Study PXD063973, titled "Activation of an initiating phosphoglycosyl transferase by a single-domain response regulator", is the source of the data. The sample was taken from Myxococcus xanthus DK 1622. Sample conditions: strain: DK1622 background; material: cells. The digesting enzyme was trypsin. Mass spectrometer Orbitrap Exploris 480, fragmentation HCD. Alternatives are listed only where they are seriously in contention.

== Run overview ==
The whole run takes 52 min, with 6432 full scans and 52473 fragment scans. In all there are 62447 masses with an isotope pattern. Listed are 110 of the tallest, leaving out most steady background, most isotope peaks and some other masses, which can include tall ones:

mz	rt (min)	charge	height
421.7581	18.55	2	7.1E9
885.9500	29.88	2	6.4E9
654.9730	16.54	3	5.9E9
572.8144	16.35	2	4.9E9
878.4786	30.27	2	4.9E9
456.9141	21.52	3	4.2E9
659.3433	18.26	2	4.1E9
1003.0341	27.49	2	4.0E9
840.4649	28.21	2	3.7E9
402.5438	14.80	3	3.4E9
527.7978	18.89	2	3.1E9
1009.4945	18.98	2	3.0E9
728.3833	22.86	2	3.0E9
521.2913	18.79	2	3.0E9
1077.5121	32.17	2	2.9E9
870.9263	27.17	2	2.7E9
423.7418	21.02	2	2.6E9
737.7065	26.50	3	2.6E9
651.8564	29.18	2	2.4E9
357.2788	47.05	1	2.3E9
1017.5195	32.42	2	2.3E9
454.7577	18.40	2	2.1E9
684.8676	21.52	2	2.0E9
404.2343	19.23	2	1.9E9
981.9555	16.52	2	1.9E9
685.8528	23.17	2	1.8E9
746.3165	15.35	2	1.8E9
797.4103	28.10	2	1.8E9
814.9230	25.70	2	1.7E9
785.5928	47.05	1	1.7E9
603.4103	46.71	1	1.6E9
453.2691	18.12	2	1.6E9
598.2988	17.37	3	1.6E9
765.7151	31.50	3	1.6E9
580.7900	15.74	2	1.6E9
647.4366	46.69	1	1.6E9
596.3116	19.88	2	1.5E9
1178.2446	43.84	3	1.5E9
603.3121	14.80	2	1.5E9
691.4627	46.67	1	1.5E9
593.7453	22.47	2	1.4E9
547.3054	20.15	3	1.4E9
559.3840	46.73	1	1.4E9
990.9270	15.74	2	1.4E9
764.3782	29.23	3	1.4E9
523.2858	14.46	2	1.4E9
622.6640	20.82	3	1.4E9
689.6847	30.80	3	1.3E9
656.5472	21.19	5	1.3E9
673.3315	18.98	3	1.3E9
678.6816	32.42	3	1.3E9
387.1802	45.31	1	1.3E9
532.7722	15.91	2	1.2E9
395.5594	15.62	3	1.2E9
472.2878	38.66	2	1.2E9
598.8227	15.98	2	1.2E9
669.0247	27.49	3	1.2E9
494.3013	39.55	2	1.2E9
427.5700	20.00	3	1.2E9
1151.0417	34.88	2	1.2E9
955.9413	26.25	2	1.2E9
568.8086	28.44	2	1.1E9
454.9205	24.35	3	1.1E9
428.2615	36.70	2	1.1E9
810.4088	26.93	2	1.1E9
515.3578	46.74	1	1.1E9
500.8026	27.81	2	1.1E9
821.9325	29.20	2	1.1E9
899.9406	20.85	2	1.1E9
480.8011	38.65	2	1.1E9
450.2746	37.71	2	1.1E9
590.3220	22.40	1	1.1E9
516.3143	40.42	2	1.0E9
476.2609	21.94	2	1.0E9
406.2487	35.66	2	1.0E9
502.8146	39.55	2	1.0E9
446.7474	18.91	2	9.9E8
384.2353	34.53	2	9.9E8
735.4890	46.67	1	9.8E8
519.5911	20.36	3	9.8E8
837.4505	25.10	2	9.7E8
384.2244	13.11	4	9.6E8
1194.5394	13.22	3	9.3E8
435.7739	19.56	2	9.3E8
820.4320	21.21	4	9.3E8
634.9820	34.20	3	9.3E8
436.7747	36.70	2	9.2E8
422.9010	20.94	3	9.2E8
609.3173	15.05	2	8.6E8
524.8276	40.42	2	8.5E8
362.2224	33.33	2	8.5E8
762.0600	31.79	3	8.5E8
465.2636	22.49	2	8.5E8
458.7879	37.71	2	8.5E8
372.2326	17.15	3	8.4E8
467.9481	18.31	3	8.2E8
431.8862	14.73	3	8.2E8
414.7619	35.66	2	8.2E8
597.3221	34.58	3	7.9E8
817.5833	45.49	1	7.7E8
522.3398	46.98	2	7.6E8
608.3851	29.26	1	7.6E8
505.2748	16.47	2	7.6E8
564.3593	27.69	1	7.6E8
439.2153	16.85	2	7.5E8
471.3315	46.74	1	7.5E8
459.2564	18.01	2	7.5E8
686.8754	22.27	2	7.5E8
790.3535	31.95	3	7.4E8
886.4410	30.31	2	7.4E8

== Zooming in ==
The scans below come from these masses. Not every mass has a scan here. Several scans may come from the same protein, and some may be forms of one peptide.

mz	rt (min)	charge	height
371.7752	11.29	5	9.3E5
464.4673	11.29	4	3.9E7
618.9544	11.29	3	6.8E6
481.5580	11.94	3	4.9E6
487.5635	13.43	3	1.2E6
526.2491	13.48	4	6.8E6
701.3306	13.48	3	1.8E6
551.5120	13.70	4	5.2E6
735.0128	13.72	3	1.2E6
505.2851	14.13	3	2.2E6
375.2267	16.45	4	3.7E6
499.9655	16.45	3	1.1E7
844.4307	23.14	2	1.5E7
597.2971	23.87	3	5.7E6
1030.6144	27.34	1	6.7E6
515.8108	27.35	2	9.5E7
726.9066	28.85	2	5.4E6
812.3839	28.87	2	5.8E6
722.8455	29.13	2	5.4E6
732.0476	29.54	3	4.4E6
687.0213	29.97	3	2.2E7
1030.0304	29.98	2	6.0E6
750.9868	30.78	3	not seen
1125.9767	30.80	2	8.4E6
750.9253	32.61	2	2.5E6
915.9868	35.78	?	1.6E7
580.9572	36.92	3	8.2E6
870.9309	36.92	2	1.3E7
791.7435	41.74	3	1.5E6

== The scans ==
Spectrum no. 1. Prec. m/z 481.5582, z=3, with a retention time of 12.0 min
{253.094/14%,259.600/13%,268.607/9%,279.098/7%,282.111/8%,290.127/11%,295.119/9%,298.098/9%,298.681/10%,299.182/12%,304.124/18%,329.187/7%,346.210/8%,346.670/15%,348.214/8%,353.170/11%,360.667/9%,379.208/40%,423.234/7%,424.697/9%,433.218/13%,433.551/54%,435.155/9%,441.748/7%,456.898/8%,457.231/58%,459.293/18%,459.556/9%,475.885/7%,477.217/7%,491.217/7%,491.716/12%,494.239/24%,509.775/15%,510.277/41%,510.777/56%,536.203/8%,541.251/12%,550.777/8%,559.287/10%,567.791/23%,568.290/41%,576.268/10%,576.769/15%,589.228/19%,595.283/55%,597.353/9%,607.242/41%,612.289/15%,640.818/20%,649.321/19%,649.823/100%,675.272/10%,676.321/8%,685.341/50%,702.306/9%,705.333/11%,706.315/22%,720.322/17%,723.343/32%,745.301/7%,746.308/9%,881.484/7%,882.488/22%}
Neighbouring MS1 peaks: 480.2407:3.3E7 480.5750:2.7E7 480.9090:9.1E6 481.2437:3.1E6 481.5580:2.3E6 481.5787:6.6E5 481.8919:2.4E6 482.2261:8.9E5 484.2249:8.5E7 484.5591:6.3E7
Assignments: none
Suggested sequence: no confident match

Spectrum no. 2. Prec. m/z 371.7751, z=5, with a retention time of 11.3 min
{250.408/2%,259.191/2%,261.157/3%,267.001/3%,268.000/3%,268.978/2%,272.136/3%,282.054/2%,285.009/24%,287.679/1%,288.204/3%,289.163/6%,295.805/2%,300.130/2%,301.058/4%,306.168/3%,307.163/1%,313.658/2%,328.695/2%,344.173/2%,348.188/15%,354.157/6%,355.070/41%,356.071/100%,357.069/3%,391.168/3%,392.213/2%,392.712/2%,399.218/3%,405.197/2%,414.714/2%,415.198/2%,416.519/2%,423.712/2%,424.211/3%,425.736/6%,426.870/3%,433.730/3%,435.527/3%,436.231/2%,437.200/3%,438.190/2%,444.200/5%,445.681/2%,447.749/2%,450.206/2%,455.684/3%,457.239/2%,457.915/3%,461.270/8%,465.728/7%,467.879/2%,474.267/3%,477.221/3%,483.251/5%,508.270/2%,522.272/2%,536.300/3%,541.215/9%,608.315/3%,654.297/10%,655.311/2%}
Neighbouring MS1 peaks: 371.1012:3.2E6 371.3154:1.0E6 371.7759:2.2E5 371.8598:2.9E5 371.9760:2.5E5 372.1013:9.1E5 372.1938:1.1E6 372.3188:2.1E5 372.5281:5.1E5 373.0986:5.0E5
Assignments: {"y2 +NR": 289.163, "y3 +F": 436.231, "y5 +TA": 608.315, "y7^2 +TH": 423.712, "b7^2": 391.168, "b8^2 +E": 455.684, "b11^3 +VTH": 416.519, "b12^3 +T": 450.206, "y2-NH3": 272.136, "y7-H2O^2": 414.714, "y7-NH3^2": 415.198}
Suggested sequence: DAEHRGDEVTHTAFNR, probability 0.90

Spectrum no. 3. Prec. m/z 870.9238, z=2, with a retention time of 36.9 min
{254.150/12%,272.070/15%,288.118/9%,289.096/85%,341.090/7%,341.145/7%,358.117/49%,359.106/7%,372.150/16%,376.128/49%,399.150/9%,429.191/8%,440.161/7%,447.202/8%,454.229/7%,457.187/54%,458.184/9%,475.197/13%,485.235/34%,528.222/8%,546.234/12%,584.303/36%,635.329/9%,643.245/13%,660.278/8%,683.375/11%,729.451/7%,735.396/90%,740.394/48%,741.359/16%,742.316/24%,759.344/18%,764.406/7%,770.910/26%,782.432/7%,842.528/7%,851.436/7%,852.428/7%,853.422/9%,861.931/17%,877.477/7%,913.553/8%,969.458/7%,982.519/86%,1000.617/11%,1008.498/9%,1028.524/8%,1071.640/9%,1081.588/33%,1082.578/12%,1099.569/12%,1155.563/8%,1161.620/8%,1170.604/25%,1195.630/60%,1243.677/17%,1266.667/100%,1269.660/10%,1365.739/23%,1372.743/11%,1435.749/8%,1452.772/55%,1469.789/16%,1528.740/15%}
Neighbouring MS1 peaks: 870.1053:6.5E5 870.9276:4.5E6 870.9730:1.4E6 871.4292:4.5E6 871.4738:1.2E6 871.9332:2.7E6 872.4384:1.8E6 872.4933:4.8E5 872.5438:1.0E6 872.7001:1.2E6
Assignments: {"y3 +EHS": 372.150, "y4 +L": 485.235, "y5 +V": 584.303, "y6 +V": 683.375, "y7 +G": 740.394, "y9 +IE": 982.519, "y10 +V": 1081.588, "y11 +N": 1195.630, "y12 +A": 1266.667, "y13 +V": 1365.739, "y14 +S": 1452.772, "b2 +C[+57.0215]Q": 289.096, "b3 +S": 376.128, "b4 +V": 475.197, "b5 +A": 546.234, "b6 +N": 660.278, "b7 +V": 759.344, "y14-NH3": 1435.749, "b2-NH3": 272.070, "b3-H2O": 358.117, "b4-H2O": 457.187, "b5-H2O": 528.222, "b6-NH3": 643.245, "b7-NH3": 742.316, "a4": 447.202, "prec-H2O^2": 861.931}
Suggested sequence: C[+57.0215]QSVANVIEGVVLEHS, probability 0.90

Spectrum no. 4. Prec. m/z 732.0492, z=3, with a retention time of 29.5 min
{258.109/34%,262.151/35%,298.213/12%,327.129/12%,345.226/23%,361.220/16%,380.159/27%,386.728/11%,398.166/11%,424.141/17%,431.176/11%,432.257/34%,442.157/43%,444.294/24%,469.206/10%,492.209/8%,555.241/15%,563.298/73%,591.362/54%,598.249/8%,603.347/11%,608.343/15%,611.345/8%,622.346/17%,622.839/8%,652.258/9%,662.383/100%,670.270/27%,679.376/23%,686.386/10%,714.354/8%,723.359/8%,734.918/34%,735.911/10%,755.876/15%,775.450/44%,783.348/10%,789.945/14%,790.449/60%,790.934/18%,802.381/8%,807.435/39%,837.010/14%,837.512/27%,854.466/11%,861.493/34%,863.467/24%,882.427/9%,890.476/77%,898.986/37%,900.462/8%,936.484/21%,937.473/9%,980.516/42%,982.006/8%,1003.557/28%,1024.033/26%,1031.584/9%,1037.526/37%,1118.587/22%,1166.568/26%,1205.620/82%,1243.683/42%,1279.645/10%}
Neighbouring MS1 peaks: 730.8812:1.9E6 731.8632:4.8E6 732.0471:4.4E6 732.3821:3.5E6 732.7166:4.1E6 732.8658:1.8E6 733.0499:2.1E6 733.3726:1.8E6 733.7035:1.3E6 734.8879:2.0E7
Assignments: {"y3 +IGR": 345.226, "y4 +V": 444.294, "y5 +F": 591.362, "y7 +QA": 790.449, "y8 +A": 861.493, "y10 +GL": 1031.584, "y12 +PD": 1243.683, "y12^2": 622.346, "y13^2 +K": 686.386, "y14^2 +P": 734.918, "y16^2 +EQ": 863.467, "y17^2 +A": 898.986, "y18^2 +Y": 980.516, "y19^2 +S": 1024.033, "b3 +FSY": 398.166, "b4 +A": 469.206, "b5 +E": 598.249, "b15^2": 802.381, "b18^2 +FVI": 982.006, "y15-H2O^2": 789.945, "y16-H2O^2": 854.466, "y17-NH3^2": 890.476, "b3-H2O": 380.159, "int. YAEQ": 492.209, "int. PKPDGL": 608.343}
Suggested sequence: FSYAEQPKPDGLAQAFVIGR, probability 0.99
Probable second peptide in the scan: EQSDLDLVMAVSR (2+, m/z 731.86): b2 258.109, y2 262.151, y3 361.220, y4 432.257, y5 563.298, y7 775.450, y9 1003.557, y10 1118.587, y11 1205.620

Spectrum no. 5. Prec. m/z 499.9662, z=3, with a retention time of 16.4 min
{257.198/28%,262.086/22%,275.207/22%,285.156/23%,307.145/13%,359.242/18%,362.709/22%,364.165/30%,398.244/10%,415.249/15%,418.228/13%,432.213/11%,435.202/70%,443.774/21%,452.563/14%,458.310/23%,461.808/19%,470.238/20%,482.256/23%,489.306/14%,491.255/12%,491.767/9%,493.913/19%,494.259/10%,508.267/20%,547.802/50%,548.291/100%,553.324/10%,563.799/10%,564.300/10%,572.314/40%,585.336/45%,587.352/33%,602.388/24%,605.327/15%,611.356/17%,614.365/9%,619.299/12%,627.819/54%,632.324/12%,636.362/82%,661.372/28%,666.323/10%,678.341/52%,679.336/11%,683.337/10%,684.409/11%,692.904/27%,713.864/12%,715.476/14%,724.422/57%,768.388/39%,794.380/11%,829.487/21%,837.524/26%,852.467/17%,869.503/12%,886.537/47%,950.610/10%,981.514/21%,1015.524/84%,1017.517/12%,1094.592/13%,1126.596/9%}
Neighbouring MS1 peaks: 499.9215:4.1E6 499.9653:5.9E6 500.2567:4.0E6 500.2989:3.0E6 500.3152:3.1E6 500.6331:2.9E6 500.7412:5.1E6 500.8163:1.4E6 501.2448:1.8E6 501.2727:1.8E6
Assignments: {"y2 +C[+57.0215]K": 307.145, "y3 +G": 364.165, "y4 +A": 435.202, "y5 +L": 548.291, "y6 +I": 661.372, "y9 +PEQ": 1015.524, "y9^2": 508.267, "y10^2 +K": 572.314, "y11^2 +K": 636.362, "y12^2 +I": 692.904, "b7": 837.524, "b8 +I": 950.610, "y10-NH3": 1126.596, "y10-NH3^2": 563.799, "y10-NH3^2 M+1": 564.300}
Suggested sequence: LIKKPEQILAGC[+57.0215]K, probability 0.99
Probable second peptide in the scan: IGNLLVDKK (2+, m/z 500.31): y2 275.207, b3 285.156, b4 398.244, y4 489.306, y5 602.388, y6 715.476, y8 886.537

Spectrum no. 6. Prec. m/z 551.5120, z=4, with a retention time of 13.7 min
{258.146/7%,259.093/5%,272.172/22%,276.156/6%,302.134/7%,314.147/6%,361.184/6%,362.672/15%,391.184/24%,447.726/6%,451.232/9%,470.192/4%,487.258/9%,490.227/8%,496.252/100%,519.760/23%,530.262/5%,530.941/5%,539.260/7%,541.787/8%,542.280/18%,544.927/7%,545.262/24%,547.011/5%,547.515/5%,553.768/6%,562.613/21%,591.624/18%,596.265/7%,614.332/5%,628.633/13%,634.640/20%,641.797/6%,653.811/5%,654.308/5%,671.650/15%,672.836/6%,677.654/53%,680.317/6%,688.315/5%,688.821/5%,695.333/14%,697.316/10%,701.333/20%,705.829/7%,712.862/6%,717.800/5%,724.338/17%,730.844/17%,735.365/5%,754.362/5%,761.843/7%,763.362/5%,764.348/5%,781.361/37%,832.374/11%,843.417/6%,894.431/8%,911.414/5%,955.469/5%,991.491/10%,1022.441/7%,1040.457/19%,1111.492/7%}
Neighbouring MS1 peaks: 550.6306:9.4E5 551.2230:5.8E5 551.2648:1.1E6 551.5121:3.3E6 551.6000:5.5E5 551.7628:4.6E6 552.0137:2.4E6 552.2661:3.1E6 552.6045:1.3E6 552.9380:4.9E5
Assignments: {"y3 +GER": 361.184, "y4 +E": 490.227, "y5^2 +H": 314.147, "y6 +P": 724.338, "y6^2": 362.672, "y7 +G": 781.361, "y7^2": 391.184, "y8^2 +L": 447.726, "y9 +P": 991.491, "y9^2": 496.252, "y10^2 +D": 553.768, "y12^2 +AE": 653.811, "y14^2 +GP": 730.844, "y15^3 +K": 530.262, "y16^2 +P": 843.417, "y16^3": 562.613, "y17^3 +S": 591.624, "y18^3 +E": 634.640, "y19^3 +E": 677.654, "y20^3 +A": 701.333, "b3 +TAE": 302.134, "prec-H2O^4": 547.011, "int. EE": 259.093, "y12^2 M+1": 654.308}
Suggested sequence: TAEESPKGPAEDPLGPHEGER, probability 0.99

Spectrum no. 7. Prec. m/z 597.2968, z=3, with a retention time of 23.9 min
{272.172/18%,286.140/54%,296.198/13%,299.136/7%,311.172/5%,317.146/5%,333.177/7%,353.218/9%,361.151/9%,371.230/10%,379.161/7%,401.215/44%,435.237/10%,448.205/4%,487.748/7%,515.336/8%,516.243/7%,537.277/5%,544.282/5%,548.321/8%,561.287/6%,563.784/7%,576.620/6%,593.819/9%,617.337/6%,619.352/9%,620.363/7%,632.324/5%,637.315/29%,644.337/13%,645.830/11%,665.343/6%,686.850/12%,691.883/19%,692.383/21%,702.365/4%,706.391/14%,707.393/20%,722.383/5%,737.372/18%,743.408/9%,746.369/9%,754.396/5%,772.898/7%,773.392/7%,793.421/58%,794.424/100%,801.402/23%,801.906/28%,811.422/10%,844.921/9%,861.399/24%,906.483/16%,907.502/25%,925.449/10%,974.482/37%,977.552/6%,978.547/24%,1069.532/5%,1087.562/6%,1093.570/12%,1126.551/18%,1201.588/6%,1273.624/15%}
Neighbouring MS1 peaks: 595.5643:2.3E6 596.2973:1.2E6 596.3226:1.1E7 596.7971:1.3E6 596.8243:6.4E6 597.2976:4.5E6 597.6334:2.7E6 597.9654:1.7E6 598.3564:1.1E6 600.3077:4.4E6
Assignments: {"y3 +PER": 401.215, "y4 +D": 516.243, "y5 +K": 644.337, "y6 +V": 743.408, "y8 +YY": 1069.532, "y9 +G": 1126.551, "y9^2": 563.784, "y10 +F": 1273.624, "y10^2": 637.315, "y11^2 +V": 686.850, "y12^2 +T": 737.372, "y13^2 +A": 772.898, "y14^2 +G": 801.402, "y15^2 +S": 844.921, "b4": 317.146, "b4-H2O": 299.136, "y14^2 M+1": 801.906}
Suggested sequence: TSGATVFGYYVKDPER, probability 0.99
Probable second peptide in the scan: VDAISSALYPR (2+, m/z 596.32): y2 272.172, b3 286.140, y3 435.237, y4 548.321, y6 706.391, y7 793.421

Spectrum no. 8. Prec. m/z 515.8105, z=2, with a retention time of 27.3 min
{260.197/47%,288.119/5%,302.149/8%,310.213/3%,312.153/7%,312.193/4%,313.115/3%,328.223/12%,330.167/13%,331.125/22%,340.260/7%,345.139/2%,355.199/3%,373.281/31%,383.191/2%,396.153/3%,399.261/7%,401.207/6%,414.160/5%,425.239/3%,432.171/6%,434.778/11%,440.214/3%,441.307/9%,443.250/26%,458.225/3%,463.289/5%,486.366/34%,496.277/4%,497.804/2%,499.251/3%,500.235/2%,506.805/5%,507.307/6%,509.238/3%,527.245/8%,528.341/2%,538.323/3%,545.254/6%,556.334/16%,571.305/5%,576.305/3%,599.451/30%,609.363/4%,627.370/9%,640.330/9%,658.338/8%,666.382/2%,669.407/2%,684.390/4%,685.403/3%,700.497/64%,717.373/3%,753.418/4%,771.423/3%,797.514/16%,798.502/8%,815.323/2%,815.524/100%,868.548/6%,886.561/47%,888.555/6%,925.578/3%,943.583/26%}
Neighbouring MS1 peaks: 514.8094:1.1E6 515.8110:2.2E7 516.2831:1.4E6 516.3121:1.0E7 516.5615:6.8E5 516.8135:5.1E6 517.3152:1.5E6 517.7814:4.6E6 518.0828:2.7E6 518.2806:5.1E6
Assignments: {"y2 +IK": 260.197, "y3 +I": 373.281, "y4 +L": 486.366, "y5 +L": 599.451, "y6 +T": 700.497, "y7 +D": 815.524, "y8 +A": 886.561, "y9 +G": 943.583, "b4": 331.125, "b5 +T": 432.171, "b6 +L": 545.254, "b7 +L": 658.338, "b8 +I": 771.423, "y7-H2O": 797.514, "y7-NH3": 798.502, "y7-H2O^2": 399.261, "y8-H2O": 868.548, "y8-H2O^2": 434.778, "y9-H2O": 925.578, "y9-H2O^2": 463.289, "b4-H2O": 313.115, "b5-H2O": 414.160, "b6-H2O": 527.245, "b7-H2O": 640.330, "b8-H2O": 753.418, "prec-H2O^2": 506.805, "int. ADT": 288.119, "int. TLL-H2O": 310.213, "int. DTL-H2O": 312.153, "int. TLL": 328.223, "int. DTL": 330.167, "int. LLI": 340.260, "int. GADT": 345.139, "int. ADTL": 401.207, "int. TLLI": 441.307, "int. DTLL": 443.250, "prec-H2O^2 M+1": 507.307}
Suggested sequence: SGADTLLIIK, probability 0.99

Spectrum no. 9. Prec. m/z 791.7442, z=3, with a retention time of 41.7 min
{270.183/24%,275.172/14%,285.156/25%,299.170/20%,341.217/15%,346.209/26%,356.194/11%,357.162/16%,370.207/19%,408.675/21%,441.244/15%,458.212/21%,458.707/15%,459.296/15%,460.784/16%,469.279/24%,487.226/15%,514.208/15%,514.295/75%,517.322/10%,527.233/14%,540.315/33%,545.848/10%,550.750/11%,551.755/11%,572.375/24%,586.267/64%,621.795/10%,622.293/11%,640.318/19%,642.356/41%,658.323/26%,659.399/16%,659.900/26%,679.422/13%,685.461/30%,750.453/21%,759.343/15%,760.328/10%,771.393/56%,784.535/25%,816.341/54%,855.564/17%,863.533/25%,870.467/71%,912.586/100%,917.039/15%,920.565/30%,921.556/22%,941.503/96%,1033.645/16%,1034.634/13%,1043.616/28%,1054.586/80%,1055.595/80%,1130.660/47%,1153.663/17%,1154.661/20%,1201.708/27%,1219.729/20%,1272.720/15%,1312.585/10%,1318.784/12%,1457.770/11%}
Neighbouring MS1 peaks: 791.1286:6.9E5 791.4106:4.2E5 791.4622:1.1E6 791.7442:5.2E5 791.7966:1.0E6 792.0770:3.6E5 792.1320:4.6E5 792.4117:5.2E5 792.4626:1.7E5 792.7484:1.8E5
Assignments: none
Suggested sequence: unidentified
Seems to contain ions of: VAVAQAPLLGLGQVLAVEQPELR (3+, m/z 791.13): b3 270.183, b4 341.217, b5 469.279, y4 514.295, b6 540.315, y5 642.356, b8 750.453, b9 863.533, y7 870.467, y8 941.503, b11 1033.645, y9 1054.586, y10 1153.663

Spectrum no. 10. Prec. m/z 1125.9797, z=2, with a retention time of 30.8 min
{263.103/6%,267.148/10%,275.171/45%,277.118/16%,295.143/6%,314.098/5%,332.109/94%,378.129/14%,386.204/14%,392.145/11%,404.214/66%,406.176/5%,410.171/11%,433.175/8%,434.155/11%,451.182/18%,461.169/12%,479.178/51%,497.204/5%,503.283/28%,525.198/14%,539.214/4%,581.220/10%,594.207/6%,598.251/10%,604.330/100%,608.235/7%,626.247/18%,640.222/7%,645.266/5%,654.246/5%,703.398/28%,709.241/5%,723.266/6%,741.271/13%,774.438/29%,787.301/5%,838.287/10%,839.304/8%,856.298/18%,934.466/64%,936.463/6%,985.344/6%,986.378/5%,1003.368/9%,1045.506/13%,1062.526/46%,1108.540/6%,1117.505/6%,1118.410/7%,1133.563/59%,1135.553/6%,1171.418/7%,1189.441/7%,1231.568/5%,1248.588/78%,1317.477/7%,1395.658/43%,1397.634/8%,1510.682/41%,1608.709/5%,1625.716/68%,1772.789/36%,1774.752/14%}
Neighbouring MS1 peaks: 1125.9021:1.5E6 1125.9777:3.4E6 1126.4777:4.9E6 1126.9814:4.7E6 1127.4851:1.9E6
Assignments: {"y3 +GAK": 275.171, "y4 +E": 404.214, "y5 +V": 503.283, "y6 +T": 604.330, "y7 +V": 703.398, "y8 +A": 774.438, "y9 +C[+57.0215]": 934.466, "y10 +Q": 1062.526, "y11 +A": 1133.563, "y12 +D": 1248.588, "y13 +F": 1395.658, "y14 +D": 1510.682, "y15 +D": 1625.716, "y16 +F": 1772.789, "b3 +SDE": 332.109, "b4 +F": 479.178, "b5 +F": 626.247, "b6 +D": 741.271, "b7 +D": 856.298, "b8 +F": 1003.368, "b10 +DA": 1189.441, "y4-H2O": 386.204, "y10-NH3": 1045.506, "y12-NH3": 1231.568, "b3-H2O": 314.098, "b4-H2O": 461.169, "b5-H2O": 608.235, "b6-H2O": 723.266, "b7-H2O": 838.287, "b10-H2O": 1171.418, "a4": 451.182, "a5": 598.251, "int. FD": 263.103, "int. FF-CO": 267.148, "int. EF": 277.118, "int. FF": 295.143, "int. FDD": 378.129, "int. DEF": 392.145, "int. FFD": 410.171, "int. FFDD": 525.198, "int. DEFF": 539.214}
Suggested sequence: SDEFFDDFDAQC[+57.0215]AVTVEGAK, probability 0.99

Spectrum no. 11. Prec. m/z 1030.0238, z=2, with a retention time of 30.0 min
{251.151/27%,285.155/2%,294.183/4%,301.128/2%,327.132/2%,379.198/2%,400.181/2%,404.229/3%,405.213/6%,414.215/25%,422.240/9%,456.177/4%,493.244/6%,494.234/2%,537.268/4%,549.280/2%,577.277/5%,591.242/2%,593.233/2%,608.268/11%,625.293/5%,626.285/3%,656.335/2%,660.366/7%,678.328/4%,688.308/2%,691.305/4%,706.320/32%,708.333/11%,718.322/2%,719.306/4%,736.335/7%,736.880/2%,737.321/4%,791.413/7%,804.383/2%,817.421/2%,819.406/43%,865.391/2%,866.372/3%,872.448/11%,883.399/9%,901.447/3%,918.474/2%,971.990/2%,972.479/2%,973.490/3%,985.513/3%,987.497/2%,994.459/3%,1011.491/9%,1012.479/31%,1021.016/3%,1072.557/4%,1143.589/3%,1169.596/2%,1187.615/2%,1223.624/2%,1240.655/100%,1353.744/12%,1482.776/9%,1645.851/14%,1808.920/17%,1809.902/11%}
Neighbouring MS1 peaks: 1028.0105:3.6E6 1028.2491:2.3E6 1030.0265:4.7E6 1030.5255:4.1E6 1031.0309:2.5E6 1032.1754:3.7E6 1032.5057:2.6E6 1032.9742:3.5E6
Assignments: {"y6": 660.366, "y8 +PD": 872.448, "y10 +SL": 1072.557, "y11 +A": 1143.589, "y12 +P": 1240.655, "y13 +I": 1353.744, "y14 +E": 1482.776, "y15 +Y": 1645.851, "y16 +Y": 1808.920, "y17^2 +H": 973.490, "b2 +LH": 251.151, "b3 +Y": 414.215, "b4 +Y": 577.277, "b5 +E": 706.320, "b6 +I": 819.406, "b8 +PA": 987.497, "b10 +SL": 1187.615, "y12-NH3": 1223.624, "b5-H2O": 688.308, "b10-H2O": 1169.596, "a4": 549.280, "a5": 678.328, "a6": 791.413, "prec-H2O^2": 1021.016, "int. HY": 301.128, "int. YY": 327.132, "int. YYE": 456.177, "int. HYYE": 593.233}
Suggested sequence: LHYYEIPASLPDATELAR, probability 0.99

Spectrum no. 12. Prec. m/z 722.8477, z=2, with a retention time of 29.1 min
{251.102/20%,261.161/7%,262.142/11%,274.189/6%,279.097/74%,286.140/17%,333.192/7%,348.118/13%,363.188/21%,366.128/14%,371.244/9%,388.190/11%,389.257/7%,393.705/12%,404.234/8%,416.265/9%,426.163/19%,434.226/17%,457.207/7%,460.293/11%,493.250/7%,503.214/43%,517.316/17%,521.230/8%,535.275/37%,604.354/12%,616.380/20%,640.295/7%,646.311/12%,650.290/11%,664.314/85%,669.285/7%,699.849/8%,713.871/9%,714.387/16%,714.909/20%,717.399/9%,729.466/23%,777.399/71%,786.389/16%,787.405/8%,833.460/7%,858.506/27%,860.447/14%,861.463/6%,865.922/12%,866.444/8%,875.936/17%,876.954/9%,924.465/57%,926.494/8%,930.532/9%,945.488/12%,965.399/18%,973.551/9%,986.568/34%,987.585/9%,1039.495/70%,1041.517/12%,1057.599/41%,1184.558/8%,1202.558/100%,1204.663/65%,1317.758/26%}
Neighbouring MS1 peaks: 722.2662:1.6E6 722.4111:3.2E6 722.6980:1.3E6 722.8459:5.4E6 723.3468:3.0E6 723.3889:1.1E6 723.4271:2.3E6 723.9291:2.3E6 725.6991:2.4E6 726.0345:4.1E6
Assignments: {"y2 +DK": 262.142, "y3 +T": 363.188, "y4 +A": 434.226, "y5 +T": 535.275, "y6 +E": 664.314, "y7 +I": 777.399, "y8 +F": 924.465, "y9 +D": 1039.495, "y10 +Y": 1202.558, "b4": 521.230, "y6-H2O": 646.311, "y10-H2O": 1184.558, "b3-H2O": 388.190, "b4-H2O": 503.214, "b5-H2O": 650.290, "int. YD-CO": 251.102, "int. FI": 261.161, "int. YD": 279.097, "int. YDF": 426.163}
Suggested sequence: EIYDFIETATDK, probability 0.99
Probable second peptide in the scan: KLFAQELVTGLAR (2+, m/z 723.43): b3 389.257, y4 416.265, b4 460.293, y6 616.380, b6 717.399, y7 729.466, y8 858.506, y9 986.568, y10 1057.599, y11 1204.663, y12 1317.758

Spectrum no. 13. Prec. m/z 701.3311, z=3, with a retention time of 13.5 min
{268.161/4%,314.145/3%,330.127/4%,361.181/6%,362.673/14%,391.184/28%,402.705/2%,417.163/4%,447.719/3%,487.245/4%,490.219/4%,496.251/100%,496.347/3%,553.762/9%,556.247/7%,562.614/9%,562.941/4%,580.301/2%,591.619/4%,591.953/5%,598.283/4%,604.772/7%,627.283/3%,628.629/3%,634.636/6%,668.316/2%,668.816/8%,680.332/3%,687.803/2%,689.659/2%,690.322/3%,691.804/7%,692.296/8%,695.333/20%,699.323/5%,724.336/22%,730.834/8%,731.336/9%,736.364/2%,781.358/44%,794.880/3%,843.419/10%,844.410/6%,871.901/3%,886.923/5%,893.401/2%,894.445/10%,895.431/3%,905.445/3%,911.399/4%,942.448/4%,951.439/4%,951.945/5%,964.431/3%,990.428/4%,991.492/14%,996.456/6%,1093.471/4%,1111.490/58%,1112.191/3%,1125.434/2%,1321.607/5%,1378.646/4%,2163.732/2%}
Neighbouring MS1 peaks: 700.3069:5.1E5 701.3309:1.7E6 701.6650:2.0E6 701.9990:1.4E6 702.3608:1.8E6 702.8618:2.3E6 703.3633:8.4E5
Relative to scan 6, the neutral mass is about 101.05 Da lighter. The peaks in common include scan 6's y8^2, y9, y9^2, y10^2, y14^2, y16^2, y17^3 and y18^3.
Assignments: {"y3 +GER": 361.181, "y4 +E": 490.219, "y5 +H": 627.283, "y5^2": 314.145, "y6 +P": 724.336, "y6^2": 362.673, "y7 +G": 781.358, "y7^2": 391.184, "y8 +L": 894.445, "y8^2": 447.719, "y9 +P": 991.492, "y9^2": 496.251, "y10^2 +D": 553.762, "y14^2": 730.834, "y15^2 +K": 794.880, "y16^2 +P": 843.419, "y17^2 +S": 886.923, "y17^3": 591.619, "y18^2 +E": 951.439, "y18^3": 634.636, "b3 +AEE": 330.127, "b4 +S": 417.163, "b7 +PKG": 699.323, "b10 +PAE": 996.456, "b11 +D": 1111.490, "b11^2": 556.247, "b12^2 +P": 604.772, "b13 +L": 1321.607, "b14 +G": 1378.646, "b19^2": 964.431, "y9-H2O^2": 487.245, "y18-H2O^2": 942.448, "b11-H2O": 1093.471, "prec-H2O^3": 695.333, "y17^3 M+1": 591.953, "y14^2 M+1": 731.336, "y18^2 M+1": 951.945}
Suggested sequence: AEESPKGPAEDPLGPHEGER, probability 0.99

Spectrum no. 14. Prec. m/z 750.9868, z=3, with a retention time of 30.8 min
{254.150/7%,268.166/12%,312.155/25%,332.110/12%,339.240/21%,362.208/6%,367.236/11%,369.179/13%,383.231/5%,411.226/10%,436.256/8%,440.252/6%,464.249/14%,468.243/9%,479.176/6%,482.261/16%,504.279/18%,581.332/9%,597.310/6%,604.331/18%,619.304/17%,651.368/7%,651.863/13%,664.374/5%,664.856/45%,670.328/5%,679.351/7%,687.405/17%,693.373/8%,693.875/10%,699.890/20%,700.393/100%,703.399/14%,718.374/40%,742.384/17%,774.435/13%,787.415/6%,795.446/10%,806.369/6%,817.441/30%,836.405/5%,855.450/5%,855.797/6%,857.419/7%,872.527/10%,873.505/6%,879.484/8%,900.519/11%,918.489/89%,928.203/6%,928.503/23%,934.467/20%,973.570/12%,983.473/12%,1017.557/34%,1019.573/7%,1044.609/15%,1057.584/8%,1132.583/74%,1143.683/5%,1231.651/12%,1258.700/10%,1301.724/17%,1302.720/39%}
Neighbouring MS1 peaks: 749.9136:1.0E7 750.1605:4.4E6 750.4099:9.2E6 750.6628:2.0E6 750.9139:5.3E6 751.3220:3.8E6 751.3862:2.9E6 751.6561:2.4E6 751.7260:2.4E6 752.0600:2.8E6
The same neutral mass as scan 10, in a different charge state and at about the same time. Shared peaks include that scan's b3, b4, y6, y7, y8 and y9.
Assignments: {"y6": 604.331, "y7 +V": 703.399, "y8 +A": 774.435, "y9 +C[+57.0215]": 934.467, "b3 +SDE": 332.110, "b4 +F": 479.176}
Suggested sequence: SDEFFDDFDAQC[+57.0215]AVTVEGAK, probability 0.90
Probable second peptide in the scan: TLFASAGHVGQQPIFALDVATGKPTQLTK (4+, m/z 749.91): b3 362.208, y6 687.405, y9 973.570, y10 1044.609, y12 1258.700

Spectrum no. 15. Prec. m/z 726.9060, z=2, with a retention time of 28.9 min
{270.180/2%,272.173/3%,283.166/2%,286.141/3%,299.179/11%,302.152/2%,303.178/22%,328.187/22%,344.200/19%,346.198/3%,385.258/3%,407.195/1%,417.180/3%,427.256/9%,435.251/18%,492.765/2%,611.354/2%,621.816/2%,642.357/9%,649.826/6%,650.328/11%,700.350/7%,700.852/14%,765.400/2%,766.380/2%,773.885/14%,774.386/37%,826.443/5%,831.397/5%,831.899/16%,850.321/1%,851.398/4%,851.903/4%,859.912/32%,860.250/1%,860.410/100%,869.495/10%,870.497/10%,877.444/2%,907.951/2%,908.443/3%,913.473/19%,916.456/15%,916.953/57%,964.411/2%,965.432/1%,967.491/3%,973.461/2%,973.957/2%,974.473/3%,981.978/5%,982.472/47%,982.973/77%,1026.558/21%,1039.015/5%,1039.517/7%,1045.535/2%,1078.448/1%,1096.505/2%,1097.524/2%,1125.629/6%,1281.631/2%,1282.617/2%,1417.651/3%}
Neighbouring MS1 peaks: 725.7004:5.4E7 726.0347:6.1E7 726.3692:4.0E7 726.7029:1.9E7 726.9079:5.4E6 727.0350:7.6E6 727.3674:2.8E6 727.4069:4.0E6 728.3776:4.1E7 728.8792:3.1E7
Assignments: {"y2 +PR": 272.173, "y3 +L": 385.258, "y7": 826.443, "y8 +S": 913.473, "y9 +I": 1026.558, "y10 +V": 1125.629, "b3 +DVL": 328.187, "b4 +V": 427.256}
Suggested sequence: DVLVISTPQDLPR, probability 0.90
Probable second peptide in the scan: VLMLGDFTGQEDARPLEQR (3+, m/z 725.70): y2 303.178, b3 344.200, y5 642.357, y7 869.495, b8 877.444

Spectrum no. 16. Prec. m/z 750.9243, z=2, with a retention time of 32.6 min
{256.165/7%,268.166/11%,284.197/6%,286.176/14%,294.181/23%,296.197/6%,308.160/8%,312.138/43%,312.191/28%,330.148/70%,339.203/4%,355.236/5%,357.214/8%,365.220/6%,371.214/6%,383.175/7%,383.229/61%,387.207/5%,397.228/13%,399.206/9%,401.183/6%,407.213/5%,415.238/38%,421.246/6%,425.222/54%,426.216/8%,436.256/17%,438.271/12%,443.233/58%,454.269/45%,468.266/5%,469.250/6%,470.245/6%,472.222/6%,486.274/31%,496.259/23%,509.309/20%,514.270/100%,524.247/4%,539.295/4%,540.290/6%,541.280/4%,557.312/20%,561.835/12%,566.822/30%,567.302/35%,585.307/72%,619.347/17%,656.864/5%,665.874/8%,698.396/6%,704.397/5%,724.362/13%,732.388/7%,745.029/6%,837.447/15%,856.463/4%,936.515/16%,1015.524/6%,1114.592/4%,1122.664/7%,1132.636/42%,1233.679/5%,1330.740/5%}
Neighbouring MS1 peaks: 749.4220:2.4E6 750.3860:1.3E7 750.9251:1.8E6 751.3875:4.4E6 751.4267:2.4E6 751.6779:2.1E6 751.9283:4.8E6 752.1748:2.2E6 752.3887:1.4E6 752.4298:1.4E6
Assignments: none
Suggested sequence: unidentified

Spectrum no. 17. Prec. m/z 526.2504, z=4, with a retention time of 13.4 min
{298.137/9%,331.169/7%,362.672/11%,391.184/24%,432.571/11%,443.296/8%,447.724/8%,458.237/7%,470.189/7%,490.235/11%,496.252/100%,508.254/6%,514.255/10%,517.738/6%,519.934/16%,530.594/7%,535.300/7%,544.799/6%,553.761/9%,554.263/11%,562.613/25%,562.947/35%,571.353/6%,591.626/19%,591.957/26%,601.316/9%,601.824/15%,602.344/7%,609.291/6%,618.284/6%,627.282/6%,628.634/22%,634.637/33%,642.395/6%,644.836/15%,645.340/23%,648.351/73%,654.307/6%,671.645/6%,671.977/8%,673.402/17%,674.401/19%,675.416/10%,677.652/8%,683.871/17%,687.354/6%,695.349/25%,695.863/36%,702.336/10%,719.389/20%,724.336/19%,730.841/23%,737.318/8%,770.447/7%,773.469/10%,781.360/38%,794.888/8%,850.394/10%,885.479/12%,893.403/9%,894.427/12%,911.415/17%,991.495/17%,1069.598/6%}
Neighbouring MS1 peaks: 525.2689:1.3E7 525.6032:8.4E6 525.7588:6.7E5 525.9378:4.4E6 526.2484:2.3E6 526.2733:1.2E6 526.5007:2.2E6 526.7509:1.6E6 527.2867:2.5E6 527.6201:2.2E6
Same neutral mass as scan 13, at another charge and at about the same time. Shared peaks include scan 13's y8^2, y9, y9^2, y10^2, y14^2, y15^2, y17^3 and y18^3.
Assignments: {"y5": 627.282, "y6 +P": 724.336, "y6^2": 362.672, "y7 +G": 781.360, "y7^2": 391.184, "y8^2 +L": 447.724, "y9 +P": 991.495, "y9^2": 496.252, "y9^3": 331.169, "y10^2 +D": 553.761, "y11^2 +E": 618.284, "y13^2 +PA": 702.336, "y14^2 +G": 730.841, "y15^2 +K": 794.888, "y16^3 +P": 562.613, "y17^3 +S": 591.626, "y18^3 +E": 634.637, "y19^3 +E": 677.652, "b9-NH3": 850.394, "int. PAE": 298.137, "y10^2 M+1": 554.263, "y16^3 M+1": 562.947, "y17^3 M+1": 591.957}
Suggested sequence: AEESPKGPAEDPLGPHEGER, probability 0.99

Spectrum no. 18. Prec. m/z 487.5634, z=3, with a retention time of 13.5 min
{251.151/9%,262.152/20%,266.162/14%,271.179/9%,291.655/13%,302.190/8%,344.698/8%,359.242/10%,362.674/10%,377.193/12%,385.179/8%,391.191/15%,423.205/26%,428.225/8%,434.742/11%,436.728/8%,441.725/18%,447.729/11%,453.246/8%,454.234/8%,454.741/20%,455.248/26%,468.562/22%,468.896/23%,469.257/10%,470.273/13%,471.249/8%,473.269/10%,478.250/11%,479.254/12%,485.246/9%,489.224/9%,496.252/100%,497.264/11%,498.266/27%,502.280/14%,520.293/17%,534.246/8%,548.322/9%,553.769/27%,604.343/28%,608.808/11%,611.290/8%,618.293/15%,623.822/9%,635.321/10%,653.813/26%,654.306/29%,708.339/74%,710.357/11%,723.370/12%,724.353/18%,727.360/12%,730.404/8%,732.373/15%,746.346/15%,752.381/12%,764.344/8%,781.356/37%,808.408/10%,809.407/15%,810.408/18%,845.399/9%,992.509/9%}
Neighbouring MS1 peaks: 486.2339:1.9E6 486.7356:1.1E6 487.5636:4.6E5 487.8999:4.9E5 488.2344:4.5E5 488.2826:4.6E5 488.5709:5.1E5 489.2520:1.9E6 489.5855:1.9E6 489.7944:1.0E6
Against scan 13, the neutral mass is about 641.30 Da lighter. Recurring here: scan 13's y6, y6^2, y7, y7^2, y8^2, y9^2 and y10^2.
Assignments: {"y6": 724.353, "y6^2": 362.674, "y7 +G": 781.356, "y7^2": 391.191, "y8^2 +L": 447.729, "y9^2 +P": 496.252, "y10^2 +D": 553.769, "y11^2 +E": 618.293, "y12^2 +A": 653.813, "y13^3 +P": 468.562, "y7-NH3": 764.344, "int. PLGPH": 502.280, "y13^3 M+1": 468.896}
Suggested sequence: GPAEDPLGPHEGER, probability 0.99

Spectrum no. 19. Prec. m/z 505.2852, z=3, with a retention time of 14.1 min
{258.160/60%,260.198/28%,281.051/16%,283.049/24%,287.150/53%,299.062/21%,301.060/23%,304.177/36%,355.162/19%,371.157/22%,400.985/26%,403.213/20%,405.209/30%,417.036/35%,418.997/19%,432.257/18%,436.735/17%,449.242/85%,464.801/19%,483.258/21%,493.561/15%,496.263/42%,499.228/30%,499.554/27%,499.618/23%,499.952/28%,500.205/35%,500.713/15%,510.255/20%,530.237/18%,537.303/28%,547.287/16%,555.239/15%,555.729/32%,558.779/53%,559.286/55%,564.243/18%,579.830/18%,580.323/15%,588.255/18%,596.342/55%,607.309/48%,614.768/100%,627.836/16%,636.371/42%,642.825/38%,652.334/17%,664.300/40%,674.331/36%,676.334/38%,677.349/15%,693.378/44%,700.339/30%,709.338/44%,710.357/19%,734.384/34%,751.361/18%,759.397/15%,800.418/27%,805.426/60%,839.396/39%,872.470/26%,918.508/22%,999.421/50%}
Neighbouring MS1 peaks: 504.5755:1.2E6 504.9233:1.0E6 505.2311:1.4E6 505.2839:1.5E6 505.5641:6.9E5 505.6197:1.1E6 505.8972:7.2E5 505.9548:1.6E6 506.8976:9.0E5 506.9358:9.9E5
Assignments: {"y2 +IK": 260.198, "y6": 734.384, "y7 +A": 805.426, "y7^2": 403.213, "y8 +L": 918.508, "y10^2 +QI": 580.323, "y12^2 +PE": 693.378, "b4": 483.258, "b5 +I": 596.342, "b11^2": 627.836, "prec-NH3^3": 499.618, "prec-NH3^3 M+1": 499.952}
Suggested sequence: KPEQILAGC[+57.0215]KEIK, probability 0.99
Probable second peptide in the scan: WVTQC[+57.0215]YEDKER (3+, m/z 505.23): y3 432.257, y4 547.287, y6 839.396, y7 999.421

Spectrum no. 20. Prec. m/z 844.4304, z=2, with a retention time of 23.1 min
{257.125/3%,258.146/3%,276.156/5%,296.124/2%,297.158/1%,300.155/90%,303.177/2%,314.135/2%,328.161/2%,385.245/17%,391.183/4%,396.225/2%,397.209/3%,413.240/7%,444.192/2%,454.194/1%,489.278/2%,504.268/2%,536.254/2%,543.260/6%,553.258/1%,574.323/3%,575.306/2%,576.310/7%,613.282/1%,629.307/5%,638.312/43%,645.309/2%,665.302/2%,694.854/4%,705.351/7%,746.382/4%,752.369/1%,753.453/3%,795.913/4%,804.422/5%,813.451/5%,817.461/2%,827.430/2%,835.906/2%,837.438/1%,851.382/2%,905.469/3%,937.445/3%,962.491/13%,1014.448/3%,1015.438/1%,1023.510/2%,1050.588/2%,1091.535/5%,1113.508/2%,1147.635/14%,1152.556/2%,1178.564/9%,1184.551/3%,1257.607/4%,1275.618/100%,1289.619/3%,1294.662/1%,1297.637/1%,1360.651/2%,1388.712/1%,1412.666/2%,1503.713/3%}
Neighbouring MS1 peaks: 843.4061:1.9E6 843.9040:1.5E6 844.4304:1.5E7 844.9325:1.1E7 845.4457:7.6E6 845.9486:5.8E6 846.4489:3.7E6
Assignments: {"y2 +QR": 303.177, "y4 +SV": 489.278, "y5 +S": 576.310, "y6 +E": 705.351, "y7 +V": 804.422, "y8 +T": 905.469, "y9 +G": 962.491, "y10 +E": 1091.535, "y11 +S": 1178.564, "y12 +P": 1275.618, "y12^2": 638.312, "y13 +I": 1388.712, "y13^2": 694.854, "y14^2 +D": 752.369, "b3 +ALD": 300.155, "b4 +I": 413.240, "y12-H2O": 1257.607, "y12-H2O^2": 629.307, "a4": 385.245, "int. GTV": 258.146, "int. PSE-H2O": 296.124, "int. PSE": 314.135}
Suggested sequence: ALDIPSEGTVESSVQR, probability 0.99
Probable second peptide in the scan: ANAAAHEWYVAIDEK (2+, m/z 844.40): b3 257.125, y2 276.156, b4 328.161, y3 391.183, y4 504.268, b6 536.254, y5 575.306, b7 665.302, y7 837.438, b8 851.382, b9 1014.448, y8 1023.510, b10 1113.508, y9 1152.556, b11 1184.551, y10 1289.619, b12 1297.637, y11 1360.651, b13 1412.666

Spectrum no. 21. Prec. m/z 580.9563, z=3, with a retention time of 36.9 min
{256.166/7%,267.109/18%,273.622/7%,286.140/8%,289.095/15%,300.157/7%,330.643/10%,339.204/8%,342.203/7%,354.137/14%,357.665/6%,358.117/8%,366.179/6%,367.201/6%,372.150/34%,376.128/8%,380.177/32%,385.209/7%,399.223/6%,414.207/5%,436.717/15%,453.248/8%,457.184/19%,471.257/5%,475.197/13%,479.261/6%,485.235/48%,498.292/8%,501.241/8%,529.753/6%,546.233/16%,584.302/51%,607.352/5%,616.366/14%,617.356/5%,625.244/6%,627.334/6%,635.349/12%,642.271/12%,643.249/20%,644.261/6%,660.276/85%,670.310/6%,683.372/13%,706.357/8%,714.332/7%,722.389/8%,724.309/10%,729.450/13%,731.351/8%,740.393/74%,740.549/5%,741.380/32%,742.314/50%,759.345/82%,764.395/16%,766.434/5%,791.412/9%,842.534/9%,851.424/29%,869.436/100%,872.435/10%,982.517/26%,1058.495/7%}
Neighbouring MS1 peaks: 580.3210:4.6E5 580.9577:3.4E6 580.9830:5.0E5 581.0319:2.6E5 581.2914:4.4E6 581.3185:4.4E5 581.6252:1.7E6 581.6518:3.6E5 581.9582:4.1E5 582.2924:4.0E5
The same neutral mass as scan 3, in a different charge state and at about the same time. The peaks in common include that scan's b6, b7, y3, y4, y5, y6, y7 and y9.
Assignments: {"y3 +EHS": 372.150, "y4 +L": 485.235, "y5 +V": 584.302, "y6 +V": 683.372, "y7 +G": 740.393, "y8 +E": 869.436, "y9 +I": 982.517, "b2 +C[+57.0215]Q": 289.095, "b3 +S": 376.128, "b4 +V": 475.197, "b5 +A": 546.233, "b6 +N": 660.276, "b7 +V": 759.345, "b8 +I": 872.435, "b10 +EG": 1058.495, "y3-H2O": 354.137, "y7-H2O": 722.389, "y8-H2O": 851.424, "b3-H2O": 358.117, "b4-H2O": 457.184, "b6-H2O": 642.271, "b6-NH3": 643.249, "b7-NH3": 742.314, "a7": 731.351, "int. GVV": 256.166, "int. EH": 267.109, "int. EGV": 286.140, "int. IEG": 300.157, "int. VIE": 342.203, "int. EGVV": 385.209, "int. VIEG": 399.223, "int. VLEH": 479.261}
Suggested sequence: C[+57.0215]QSVANVIEGVVLEHS, probability 0.99

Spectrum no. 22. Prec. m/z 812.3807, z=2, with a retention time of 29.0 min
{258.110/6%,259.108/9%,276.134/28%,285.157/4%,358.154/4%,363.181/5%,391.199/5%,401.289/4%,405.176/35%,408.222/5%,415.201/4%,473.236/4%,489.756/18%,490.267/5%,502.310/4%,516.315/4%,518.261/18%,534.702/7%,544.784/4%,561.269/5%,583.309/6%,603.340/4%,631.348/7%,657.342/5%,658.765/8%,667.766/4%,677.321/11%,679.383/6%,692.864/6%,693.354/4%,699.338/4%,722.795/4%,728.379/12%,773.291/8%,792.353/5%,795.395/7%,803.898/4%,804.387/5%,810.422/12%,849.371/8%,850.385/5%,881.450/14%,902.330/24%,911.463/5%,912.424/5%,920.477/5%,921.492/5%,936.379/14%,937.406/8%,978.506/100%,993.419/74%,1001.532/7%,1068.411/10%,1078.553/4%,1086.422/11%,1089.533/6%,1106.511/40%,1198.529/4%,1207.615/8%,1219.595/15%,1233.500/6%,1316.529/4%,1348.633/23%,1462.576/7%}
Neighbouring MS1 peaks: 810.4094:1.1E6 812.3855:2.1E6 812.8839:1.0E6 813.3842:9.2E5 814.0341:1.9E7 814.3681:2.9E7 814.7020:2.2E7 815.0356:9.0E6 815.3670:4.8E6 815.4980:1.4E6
Assignments: {"y3 +GMR": 363.181, "y5 +QW": 677.321, "y6 +D": 792.353, "y7 +G": 849.371, "y9 +GS": 993.419, "y10 +L": 1106.511, "y11 +L": 1219.595, "y12 +E": 1348.633, "b2 +FQ": 276.134, "b3 +E": 405.176, "b4 +L": 518.261, "b5 +L": 631.348, "b2-NH3": 259.108, "a4": 490.267}
Suggested sequence: FQELLGSGDQWGMR, probability 0.99

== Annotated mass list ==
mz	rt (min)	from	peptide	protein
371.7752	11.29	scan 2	DAEHRGDEVTHTAFNR	Phosphate transport regulator (Q1DA21)
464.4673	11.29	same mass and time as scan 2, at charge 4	DAEHRGDEVTHTAFNR	Phosphate transport regulator (Q1DA21)
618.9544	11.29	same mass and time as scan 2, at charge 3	DAEHRGDEVTHTAFNR	Phosphate transport regulator (Q1DA21)
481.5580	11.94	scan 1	unknown	-
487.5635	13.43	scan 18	GPAEDPLGPHEGER	Transcriptional regulator, MarR family (Q1CY10)
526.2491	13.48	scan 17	AEESPKGPAEDPLGPHEGER	Transcriptional regulator, MarR family (Q1CY10)
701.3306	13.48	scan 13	AEESPKGPAEDPLGPHEGER	Transcriptional regulator, MarR family (Q1CY10)
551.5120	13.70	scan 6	TAEESPKGPAEDPLGPHEGER	Transcriptional regulator, MarR family (Q1CY10)
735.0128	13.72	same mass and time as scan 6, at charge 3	TAEESPKGPAEDPLGPHEGER	Transcriptional regulator, MarR family (Q1CY10)
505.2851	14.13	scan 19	KPEQILAGC[+57.0215]KEIK	Phosphate transport regulator (Q1DA21)
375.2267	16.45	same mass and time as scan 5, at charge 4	LIKKPEQILAGC[+57.0215]K	Phosphate transport regulator (Q1DA21)
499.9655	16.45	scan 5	LIKKPEQILAGC[+57.0215]K	Phosphate transport regulator (Q1DA21)
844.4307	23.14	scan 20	ALDIPSEGTVESSVQR	Transcriptional regulator, MarR family (Q1CY10)
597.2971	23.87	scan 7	TSGATVFGYYVKDPER	rfbA
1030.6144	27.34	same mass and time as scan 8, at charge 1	SGADTLLIIK	Phosphate transport regulator (Q1DA21)
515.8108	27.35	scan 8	SGADTLLIIK	Phosphate transport regulator (Q1DA21)
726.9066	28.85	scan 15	DVLVISTPQDLPR	rfbA
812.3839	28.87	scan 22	FQELLGSGDQWGMR	rfbA
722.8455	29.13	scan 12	EIYDFIETATDK	Phosphate transport regulator (Q1DA21)
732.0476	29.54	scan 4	FSYAEQPKPDGLAQAFVIGR	rfbA
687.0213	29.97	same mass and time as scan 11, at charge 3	LHYYEIPASLPDATELAR	Phosphate transport regulator (Q1DA21)
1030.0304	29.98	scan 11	LHYYEIPASLPDATELAR	Phosphate transport regulator (Q1DA21)
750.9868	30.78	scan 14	SDEFFDDFDAQC[+57.0215]AVTVEGAK	Phosphate transport regulator (Q1DA21)
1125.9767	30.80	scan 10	SDEFFDDFDAQC[+57.0215]AVTVEGAK	Phosphate transport regulator (Q1DA21)
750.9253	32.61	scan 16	unknown	-
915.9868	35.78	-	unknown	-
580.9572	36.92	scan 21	C[+57.0215]QSVANVIEGVVLEHS	Phosphate transport regulator (Q1DA21)
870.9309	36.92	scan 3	C[+57.0215]QSVANVIEGVVLEHS	Phosphate transport regulator (Q1DA21)
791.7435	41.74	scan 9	unknown	-

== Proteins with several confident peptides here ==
- Scans 2, 3, 5, 8, 10, 11, 12, 14, 19 and 21: 8 peptides of Phosphate transport regulator (MXAN_2281, Q1DA21). These scans cover residues 9-28, 49-64, 99-116, 134-149, 169-178 and 181-208 of its 208 residues.
- Scans 4, 7, 15 and 22: 4 peptides of Glucose-1-phosphate thymidylyltransferase (rfbA, Q1D3J4). These scans cover residues 50-96 and 129-144 of its 295 residues.
- Scans 6, 13, 17, 18 and 20: 4 peptides of Transcriptional regulator, MarR family (MXAN_6592, Q1CY10). These scans cover residues 2-22 and 127-142 of its 187 residues.